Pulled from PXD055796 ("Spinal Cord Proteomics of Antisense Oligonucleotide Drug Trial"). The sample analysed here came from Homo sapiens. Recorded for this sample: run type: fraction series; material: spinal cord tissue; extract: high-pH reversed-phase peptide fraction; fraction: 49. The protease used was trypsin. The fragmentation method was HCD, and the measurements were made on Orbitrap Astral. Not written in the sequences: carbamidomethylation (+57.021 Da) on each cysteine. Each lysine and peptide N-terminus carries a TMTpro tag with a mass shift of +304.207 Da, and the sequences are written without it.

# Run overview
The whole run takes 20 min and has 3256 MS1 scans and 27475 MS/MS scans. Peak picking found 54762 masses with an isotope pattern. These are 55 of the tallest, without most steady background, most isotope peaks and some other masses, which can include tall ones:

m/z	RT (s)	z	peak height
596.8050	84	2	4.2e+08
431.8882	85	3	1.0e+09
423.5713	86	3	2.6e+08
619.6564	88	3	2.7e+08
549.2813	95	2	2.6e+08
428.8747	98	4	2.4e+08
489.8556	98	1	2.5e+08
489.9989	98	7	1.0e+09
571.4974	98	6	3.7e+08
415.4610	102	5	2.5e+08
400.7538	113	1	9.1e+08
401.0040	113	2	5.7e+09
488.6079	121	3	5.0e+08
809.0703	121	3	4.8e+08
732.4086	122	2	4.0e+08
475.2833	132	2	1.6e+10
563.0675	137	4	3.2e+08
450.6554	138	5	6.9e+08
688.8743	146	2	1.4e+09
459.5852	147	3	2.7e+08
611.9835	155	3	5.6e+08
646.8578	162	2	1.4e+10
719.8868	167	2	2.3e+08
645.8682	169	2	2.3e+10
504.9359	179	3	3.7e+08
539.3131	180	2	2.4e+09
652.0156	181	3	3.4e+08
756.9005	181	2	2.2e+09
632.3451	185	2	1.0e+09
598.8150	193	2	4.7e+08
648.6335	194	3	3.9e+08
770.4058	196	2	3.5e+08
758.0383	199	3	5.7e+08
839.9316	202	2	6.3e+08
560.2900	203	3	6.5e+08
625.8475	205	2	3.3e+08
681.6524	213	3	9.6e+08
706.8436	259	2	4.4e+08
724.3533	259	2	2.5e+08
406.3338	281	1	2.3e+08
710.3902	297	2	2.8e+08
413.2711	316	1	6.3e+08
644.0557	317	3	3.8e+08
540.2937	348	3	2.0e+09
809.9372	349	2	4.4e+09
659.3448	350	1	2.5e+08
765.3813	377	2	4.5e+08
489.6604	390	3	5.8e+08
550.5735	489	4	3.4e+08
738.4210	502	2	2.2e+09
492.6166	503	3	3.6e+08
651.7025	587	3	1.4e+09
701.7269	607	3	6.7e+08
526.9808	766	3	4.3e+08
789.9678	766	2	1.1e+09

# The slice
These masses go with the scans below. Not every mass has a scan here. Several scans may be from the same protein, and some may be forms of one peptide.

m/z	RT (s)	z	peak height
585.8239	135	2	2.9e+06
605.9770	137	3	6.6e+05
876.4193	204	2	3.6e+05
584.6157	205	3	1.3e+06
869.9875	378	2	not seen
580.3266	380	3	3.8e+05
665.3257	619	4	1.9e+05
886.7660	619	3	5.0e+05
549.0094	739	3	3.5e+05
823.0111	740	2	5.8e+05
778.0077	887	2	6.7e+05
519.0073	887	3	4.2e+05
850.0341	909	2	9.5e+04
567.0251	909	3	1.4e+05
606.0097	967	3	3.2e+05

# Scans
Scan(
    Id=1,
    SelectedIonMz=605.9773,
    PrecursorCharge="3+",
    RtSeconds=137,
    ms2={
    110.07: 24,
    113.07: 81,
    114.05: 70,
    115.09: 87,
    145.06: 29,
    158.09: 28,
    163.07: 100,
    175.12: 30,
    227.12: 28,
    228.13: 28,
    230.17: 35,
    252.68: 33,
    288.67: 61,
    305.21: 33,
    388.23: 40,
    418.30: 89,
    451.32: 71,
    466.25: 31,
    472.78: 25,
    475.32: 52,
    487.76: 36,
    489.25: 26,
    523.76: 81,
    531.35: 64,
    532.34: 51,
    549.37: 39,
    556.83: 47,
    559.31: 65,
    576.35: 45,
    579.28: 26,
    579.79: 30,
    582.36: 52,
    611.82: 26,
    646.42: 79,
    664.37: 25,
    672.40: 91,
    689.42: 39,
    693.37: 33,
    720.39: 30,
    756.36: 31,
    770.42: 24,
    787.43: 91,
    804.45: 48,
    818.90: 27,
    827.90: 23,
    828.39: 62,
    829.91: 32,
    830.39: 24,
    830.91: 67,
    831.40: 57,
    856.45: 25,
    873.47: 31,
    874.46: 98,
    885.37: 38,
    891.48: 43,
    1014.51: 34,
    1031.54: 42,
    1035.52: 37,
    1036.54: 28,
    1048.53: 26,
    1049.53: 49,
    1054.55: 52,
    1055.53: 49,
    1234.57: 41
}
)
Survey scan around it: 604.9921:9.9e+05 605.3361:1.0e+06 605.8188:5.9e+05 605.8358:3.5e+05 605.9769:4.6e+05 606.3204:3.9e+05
Candidate sequences:
  RDPEEDGMMK | 0.99
Protein: Cohesin subunit SA-2 (STAG2, Q8N3U4)
Fragment ions:
288.67 → b2++
305.21 → whole tag
451.32 → y1
466.25 → b5++
523.76 → b6++
559.31 → b2-NH3
576.35 → b2
582.36 → y2
770.42 → y4
1014.51 → y6
1234.57 → b8

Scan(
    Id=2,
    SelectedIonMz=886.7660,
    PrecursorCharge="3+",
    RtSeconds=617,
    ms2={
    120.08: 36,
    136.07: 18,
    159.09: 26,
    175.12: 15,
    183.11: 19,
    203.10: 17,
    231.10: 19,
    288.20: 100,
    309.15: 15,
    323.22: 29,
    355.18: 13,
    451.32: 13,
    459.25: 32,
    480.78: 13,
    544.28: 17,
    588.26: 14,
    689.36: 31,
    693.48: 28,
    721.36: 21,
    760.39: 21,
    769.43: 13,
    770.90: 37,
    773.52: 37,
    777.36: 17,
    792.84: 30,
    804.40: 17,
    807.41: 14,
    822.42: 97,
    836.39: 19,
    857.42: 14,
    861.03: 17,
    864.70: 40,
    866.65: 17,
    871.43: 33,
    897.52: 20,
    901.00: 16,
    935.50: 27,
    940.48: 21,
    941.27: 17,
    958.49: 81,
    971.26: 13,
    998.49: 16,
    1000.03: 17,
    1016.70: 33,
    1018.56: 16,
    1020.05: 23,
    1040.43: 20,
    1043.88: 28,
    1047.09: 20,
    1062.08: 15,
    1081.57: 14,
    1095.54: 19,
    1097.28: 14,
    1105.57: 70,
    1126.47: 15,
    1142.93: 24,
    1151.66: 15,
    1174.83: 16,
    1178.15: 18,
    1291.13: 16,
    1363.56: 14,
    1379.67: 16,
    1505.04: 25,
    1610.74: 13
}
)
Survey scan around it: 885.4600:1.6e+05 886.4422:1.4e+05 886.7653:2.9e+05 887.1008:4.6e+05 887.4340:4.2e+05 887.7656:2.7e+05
Candidate sequences:
  VDSDTLCTEEVFPTAGAGTDLR | 0.90
Protein: NADH-ubiquinone oxidoreductase 75 kDa subunit, mitochondrial (NDUFS1, P28331)
Fragment ions:
120.08 → Imm-F
175.12 → y1
288.20 → y2
689.36 → y7
721.36 → b4
760.39 → y8
804.40 → b5-H2O
822.42 → b5
935.50 → b6
940.48 → y10-H2O
958.49 → y10
1095.54 → b7
1105.57 → y11

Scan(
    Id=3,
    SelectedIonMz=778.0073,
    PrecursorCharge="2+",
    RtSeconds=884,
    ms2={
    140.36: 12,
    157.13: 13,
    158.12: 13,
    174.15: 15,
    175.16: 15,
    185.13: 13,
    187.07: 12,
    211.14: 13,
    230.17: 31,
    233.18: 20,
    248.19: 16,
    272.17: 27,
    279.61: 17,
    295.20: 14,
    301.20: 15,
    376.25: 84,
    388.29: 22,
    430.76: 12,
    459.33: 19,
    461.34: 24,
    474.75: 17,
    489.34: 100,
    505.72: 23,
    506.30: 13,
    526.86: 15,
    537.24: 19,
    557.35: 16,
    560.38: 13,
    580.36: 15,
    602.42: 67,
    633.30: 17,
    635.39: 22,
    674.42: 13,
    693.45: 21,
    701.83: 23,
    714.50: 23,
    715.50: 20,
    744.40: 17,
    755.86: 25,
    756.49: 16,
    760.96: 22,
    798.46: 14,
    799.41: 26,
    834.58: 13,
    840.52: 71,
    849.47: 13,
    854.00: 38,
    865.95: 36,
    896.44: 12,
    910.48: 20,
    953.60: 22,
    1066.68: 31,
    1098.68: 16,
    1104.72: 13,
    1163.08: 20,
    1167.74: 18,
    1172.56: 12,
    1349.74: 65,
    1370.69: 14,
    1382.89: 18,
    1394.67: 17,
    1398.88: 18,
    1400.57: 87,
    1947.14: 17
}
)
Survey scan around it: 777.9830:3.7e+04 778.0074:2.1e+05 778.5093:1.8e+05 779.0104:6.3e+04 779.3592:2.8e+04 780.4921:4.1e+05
Candidate sequences:
  ALLIFLEK | 0.99
Protein: Chaperone Ric-8A (RIC8A, Q9NPQ8)
Fragment ions:
376.25 → b1
461.34 → a2
489.34 → b2
580.36 → y2
602.42 → b3
693.45 → y3
715.50 → b4
840.52 → y4
953.60 → y5
1066.68 → y6
1104.72 → b7

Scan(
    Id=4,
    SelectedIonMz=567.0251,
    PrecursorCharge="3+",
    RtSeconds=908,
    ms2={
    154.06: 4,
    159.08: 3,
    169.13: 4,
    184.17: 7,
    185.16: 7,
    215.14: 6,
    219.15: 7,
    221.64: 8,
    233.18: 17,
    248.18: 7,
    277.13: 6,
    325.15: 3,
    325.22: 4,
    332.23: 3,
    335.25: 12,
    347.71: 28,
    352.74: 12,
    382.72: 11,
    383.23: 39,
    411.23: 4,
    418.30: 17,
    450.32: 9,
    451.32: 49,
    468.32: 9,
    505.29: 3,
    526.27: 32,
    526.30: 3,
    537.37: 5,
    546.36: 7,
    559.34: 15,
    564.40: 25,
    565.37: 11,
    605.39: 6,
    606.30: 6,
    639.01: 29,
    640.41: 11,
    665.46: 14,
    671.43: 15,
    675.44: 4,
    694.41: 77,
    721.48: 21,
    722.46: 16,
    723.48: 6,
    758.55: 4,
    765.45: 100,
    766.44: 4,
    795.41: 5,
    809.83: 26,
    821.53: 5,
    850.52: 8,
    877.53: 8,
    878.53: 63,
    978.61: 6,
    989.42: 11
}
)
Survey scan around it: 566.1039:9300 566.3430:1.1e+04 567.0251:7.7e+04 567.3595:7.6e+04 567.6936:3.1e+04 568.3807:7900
Candidate sequences:
  LFEALVGTLK | 0.99
Protein: Costars family protein ABRACL (ABRACL, Q9P1F3)
Fragment ions:
159.08 → int. GT
215.14 → int. TL
352.74 → y4-H2O++
418.30 → b1
451.32 → y1
537.37 → a2
559.34 → y8-NH3++
564.40 → y2
565.37 → b2
665.46 → y3
694.41 → b3
722.46 → y4
765.45 → b4
821.53 → y5
878.53 → b5

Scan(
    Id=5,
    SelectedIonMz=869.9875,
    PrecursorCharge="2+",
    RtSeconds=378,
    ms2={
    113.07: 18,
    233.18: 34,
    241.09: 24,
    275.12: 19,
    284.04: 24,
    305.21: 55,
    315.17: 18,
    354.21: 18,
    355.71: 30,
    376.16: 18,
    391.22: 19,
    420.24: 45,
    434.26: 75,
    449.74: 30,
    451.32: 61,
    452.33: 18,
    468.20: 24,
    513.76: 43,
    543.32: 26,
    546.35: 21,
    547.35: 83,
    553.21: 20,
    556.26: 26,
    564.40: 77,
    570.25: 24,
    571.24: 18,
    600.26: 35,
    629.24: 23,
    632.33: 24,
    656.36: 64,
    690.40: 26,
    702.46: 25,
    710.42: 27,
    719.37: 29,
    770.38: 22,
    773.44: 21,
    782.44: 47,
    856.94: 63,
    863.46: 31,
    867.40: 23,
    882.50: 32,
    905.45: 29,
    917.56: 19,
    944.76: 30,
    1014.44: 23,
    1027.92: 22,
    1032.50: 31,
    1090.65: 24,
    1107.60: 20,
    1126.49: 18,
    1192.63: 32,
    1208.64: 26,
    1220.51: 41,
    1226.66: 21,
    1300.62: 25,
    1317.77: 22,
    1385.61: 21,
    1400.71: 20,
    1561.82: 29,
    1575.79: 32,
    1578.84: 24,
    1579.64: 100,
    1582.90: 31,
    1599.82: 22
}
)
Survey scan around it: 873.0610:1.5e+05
Candidate sequences:
  ELPETDADLK | 0.99
Protein: Putative histone PARylation factor 1-like (A8MVJ9) (or a close relative)
Fragment ions:
305.21 → whole tag
434.26 → b1
451.32 → y1
547.35 → b2
564.40 → y2
773.44 → b4
1192.63 → y8

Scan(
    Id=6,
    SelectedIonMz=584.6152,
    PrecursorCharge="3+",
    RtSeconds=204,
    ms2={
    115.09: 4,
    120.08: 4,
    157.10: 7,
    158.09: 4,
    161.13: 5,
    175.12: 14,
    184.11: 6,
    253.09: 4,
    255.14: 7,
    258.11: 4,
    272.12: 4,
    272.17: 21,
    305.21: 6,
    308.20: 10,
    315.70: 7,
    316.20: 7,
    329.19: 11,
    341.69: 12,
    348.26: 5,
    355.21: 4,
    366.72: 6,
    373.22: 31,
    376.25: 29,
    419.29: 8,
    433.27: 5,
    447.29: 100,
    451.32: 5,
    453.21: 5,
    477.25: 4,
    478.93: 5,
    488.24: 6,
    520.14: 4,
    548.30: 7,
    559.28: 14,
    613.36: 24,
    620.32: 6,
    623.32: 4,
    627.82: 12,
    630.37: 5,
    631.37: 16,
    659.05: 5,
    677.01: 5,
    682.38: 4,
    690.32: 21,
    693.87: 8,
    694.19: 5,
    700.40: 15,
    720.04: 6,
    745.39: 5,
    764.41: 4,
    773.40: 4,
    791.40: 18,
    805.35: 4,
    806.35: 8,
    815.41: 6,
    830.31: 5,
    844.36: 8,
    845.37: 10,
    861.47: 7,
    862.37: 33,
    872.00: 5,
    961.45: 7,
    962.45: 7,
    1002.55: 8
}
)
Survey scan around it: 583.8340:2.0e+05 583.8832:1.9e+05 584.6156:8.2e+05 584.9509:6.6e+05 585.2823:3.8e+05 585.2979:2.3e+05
Candidate sequences:
  AAPSCVGDMADTPR | 0.99
Protein: Septin-9 (SEPTIN9, Q9UHD8)
Fragment ions:
157.10 → int. VG
158.09 → y1-NH3
175.12 → y1
255.14 → y2-NH3
272.12 → int. VGD
272.17 → y2
305.21 → whole tag
348.26 → a1
355.21 → y3-H2O
373.22 → y3
376.25 → b1
419.29 → a2
447.29 → b2
488.24 → y4
559.28 → y5
613.36 → b4-H2O
631.37 → b4
690.32 → y6
773.40 → b5-H2O
791.40 → b5
805.35 → y7
844.36 → y8-H2O
862.37 → y8

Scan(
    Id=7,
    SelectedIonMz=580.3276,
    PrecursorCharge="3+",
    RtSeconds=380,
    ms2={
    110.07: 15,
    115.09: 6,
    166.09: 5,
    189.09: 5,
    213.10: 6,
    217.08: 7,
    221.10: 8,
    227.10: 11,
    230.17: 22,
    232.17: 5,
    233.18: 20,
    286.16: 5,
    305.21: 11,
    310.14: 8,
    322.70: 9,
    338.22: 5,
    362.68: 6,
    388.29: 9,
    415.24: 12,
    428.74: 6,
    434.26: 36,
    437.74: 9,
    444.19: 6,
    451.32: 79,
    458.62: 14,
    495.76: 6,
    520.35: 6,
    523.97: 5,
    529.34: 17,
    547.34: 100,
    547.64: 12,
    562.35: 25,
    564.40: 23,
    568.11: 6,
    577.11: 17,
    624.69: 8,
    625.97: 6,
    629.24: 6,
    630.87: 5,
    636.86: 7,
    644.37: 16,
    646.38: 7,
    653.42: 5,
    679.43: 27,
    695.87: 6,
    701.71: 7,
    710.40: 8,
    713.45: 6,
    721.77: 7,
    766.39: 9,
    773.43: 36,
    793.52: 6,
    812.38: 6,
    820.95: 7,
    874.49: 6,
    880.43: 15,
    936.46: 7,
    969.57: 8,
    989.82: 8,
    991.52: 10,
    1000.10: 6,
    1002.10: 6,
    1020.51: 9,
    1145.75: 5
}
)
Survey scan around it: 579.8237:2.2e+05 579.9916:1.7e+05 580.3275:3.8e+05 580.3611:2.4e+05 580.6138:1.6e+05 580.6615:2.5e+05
Same neutral mass as scan 5, in a different charge state and at about the same time. The peaks in common include scan 5's b1, b2, b4, y1 and y2.
Candidate sequences:
  ELPETDADLK | 0.99
Protein: Putative histone PARylation factor 1-like (A8MVJ9) (or a close relative)
Fragment ions:
189.09 → int. TD-CO
217.08 → int. TD
227.10 → int. PE
305.21 → whole tag
434.26 → b1
451.32 → y1
529.34 → b2-H2O
547.34 → b2
564.40 → y2
629.24 → int. PETDAD
679.43 → y3
773.43 → b4
874.49 → b5

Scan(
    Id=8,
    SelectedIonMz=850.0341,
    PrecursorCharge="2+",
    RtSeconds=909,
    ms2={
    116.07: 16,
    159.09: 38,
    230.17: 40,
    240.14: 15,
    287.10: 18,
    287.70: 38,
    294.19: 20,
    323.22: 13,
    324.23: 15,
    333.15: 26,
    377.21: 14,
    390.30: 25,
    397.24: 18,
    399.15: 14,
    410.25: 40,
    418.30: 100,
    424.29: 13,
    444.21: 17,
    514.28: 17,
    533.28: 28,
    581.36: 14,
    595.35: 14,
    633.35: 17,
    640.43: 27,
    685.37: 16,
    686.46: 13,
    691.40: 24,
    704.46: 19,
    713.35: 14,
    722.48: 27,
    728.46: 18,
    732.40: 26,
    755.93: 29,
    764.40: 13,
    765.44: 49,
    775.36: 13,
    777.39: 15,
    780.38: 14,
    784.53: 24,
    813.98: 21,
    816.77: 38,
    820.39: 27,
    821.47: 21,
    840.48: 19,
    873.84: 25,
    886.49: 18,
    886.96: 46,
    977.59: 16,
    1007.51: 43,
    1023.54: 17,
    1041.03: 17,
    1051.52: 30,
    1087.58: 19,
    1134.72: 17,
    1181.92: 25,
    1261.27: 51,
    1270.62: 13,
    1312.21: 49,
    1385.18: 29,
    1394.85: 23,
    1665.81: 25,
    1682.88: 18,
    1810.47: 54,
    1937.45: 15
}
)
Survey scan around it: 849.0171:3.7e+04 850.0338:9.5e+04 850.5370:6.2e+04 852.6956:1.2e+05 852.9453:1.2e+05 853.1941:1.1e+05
Candidate sequences:
  LFEALVGTLK | 0.30
  something unlisted | 0.70
Protein: Costars family protein ABRACL (ABRACL, Q9P1F3), if the peptide is right
Fragment ions:
390.30 → a1
418.30 → b1
704.46 → y4-H2O
722.48 → y4
765.44 → b4
977.59 → b6
1134.72 → y8

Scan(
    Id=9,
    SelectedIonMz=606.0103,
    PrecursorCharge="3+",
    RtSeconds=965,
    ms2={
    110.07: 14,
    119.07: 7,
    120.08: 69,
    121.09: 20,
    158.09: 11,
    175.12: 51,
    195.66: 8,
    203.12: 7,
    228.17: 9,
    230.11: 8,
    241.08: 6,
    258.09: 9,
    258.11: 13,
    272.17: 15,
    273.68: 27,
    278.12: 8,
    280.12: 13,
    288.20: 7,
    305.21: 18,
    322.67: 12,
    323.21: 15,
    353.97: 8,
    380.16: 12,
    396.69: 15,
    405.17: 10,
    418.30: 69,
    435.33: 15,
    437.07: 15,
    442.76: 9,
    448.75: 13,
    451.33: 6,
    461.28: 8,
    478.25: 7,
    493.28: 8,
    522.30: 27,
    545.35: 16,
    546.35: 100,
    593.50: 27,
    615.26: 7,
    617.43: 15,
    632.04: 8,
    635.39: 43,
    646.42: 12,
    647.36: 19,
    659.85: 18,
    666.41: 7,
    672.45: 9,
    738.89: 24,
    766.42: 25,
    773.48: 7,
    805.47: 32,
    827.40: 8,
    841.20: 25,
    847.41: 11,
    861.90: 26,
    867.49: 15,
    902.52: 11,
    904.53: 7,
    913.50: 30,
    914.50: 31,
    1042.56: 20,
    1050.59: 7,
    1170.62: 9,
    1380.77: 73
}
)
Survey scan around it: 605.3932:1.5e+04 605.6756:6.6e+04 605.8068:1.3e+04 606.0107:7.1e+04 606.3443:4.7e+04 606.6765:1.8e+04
Candidate sequences:
  LQVQEFMLSFLR at M+1 | 0.99
Protein: 1-phosphatidylinositol 4,5-bisphosphate phosphodiesterase gamma-1 (PLCG1, P19174)
Fragment ions:
120.08 → Imm-F
158.09 → y1-NH3
175.12 → y1
230.11 → int. QE-CO
258.11 → int. QE
288.20 → y2
305.21 → whole tag
405.17 → int. QEF
418.30 → b1
522.30 → y4
546.35 → b2
617.43 → a3
635.39 → y5
766.42 → y6
773.48 → b4
902.52 → b5
913.50 → y7

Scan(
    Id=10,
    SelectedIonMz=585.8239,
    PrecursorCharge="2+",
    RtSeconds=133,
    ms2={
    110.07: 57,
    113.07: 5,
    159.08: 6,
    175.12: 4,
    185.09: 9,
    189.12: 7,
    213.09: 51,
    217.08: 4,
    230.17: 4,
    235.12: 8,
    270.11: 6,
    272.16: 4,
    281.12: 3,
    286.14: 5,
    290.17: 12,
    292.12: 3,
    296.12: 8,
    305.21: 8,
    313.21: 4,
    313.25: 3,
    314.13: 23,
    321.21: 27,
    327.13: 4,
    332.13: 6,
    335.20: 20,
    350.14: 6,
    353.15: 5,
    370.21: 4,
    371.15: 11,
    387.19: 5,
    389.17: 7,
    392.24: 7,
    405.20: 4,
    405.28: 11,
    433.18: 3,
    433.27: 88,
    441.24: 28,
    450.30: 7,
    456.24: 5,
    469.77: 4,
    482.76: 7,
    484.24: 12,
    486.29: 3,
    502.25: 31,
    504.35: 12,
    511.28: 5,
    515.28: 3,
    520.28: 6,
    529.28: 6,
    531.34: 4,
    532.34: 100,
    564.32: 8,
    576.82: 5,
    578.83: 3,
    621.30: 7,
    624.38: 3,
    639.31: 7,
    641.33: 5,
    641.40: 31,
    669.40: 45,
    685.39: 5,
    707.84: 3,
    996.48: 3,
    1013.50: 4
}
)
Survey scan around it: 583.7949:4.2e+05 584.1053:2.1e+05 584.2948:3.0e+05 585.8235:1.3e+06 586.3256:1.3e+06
Candidate sequences:
  QVHPDTGI | 0.99
Protein: Histone H2B type 3-B (H2BC26, Q8N257) (or a close relative)
Fragment ions:
110.07 → Imm-H
159.08 → int. TG
185.09 → int. PD-CO
189.12 → y2
213.09 → int. PD
217.08 → int. DT
235.12 → int. HP
272.16 → y3-H2O
290.17 → y3
296.12 → int. PDT-H2O
305.21 → whole tag
314.13 → int. PDT
350.14 → int. HPD
371.15 → int. PDTG
387.19 → y4-H2O
405.20 → y4
405.28 → a1
433.27 → b1
441.24 → b5++
482.76 → b6-H2O++
484.24 → y5-H2O
502.25 → y5
504.35 → a2
511.28 → b7-H2O++
520.28 → b7++
532.34 → b2
576.82 → precursor-H2O++
621.30 → y6-H2O
639.31 → y6
641.40 → a3
669.40 → b3

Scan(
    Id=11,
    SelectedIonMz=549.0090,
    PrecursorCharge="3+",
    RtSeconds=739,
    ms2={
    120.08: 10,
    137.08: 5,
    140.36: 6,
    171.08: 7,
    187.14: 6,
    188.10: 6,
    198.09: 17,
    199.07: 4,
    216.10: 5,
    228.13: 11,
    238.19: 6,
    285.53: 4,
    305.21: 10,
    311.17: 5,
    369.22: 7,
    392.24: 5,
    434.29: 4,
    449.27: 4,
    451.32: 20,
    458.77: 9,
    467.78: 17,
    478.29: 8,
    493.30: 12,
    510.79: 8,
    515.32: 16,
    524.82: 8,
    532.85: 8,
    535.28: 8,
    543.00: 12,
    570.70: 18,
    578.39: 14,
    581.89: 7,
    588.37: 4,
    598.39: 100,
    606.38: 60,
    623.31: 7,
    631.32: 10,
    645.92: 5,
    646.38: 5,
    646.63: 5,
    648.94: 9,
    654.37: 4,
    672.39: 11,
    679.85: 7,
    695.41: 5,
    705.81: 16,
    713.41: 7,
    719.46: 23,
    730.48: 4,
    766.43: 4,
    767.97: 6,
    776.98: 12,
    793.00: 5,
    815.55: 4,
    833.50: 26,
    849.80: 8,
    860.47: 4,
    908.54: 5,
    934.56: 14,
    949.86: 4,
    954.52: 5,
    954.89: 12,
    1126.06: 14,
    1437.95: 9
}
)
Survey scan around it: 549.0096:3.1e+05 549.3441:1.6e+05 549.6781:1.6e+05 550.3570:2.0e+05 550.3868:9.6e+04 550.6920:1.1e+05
Candidate sequences:
  STLINTLFK | 0.99
Protein: Septin-9 (SEPTIN9, Q9UHD8)
Fragment ions:
120.08 → Imm-F
188.10 → int. NT-CO
198.09 → int. NT-H2O
216.10 → int. NT
228.13 → int. IN
305.21 → whole tag
392.24 → b1
434.29 → y1-NH3
451.32 → y1
493.30 → b2
543.00 → precursor-H2O+++
578.39 → a3
588.37 → b3-H2O
598.39 → y2
606.38 → b3
719.46 → b4
833.50 → b5
908.54 → y5-H2O
934.56 → b6

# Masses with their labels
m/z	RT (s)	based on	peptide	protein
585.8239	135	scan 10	QVHPDTGI	H2BC26 (or a close relative)
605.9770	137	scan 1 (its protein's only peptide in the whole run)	RDPEEDGMMK	STAG2 (rests on one peptide)
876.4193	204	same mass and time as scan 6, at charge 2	AAPSCVGDMADTPR	SEPTIN9
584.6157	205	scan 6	AAPSCVGDMADTPR	SEPTIN9
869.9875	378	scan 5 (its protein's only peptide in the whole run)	ELPETDADLK	Putative histone PARylation factor 1-like (A8MVJ9) (or a close relative) (rests on one peptide)
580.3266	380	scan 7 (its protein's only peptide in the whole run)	ELPETDADLK	Putative histone PARylation factor 1-like (A8MVJ9) (or a close relative) (rests on one peptide)
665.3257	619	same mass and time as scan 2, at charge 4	VDSDTLCTEEVFPTAGAGTDLR	NDUFS1
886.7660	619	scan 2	VDSDTLCTEEVFPTAGAGTDLR	NDUFS1
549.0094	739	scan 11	STLINTLFK	SEPTIN9
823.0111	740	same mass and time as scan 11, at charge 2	STLINTLFK	SEPTIN9
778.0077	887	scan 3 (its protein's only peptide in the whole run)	ALLIFLEK	RIC8A (rests on one peptide)
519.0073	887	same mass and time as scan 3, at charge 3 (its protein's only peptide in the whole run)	ALLIFLEK	RIC8A (rests on one peptide)
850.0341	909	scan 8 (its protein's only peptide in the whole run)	LFEALVGTLK (only a guess)	ABRACL, if the peptide is right (rests on one peptide)
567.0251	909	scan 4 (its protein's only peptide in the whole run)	LFEALVGTLK	ABRACL (rests on one peptide)
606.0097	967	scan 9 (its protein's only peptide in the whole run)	LQVQEFMLSFLR at M+1	PLCG1 (rests on one peptide)

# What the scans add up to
- Scans 6 and 11: 2 peptides of Septin-9 (SEPTIN9, Q9UHD8). These scans cover residues 244-257 and 312-320 of its 586 residues.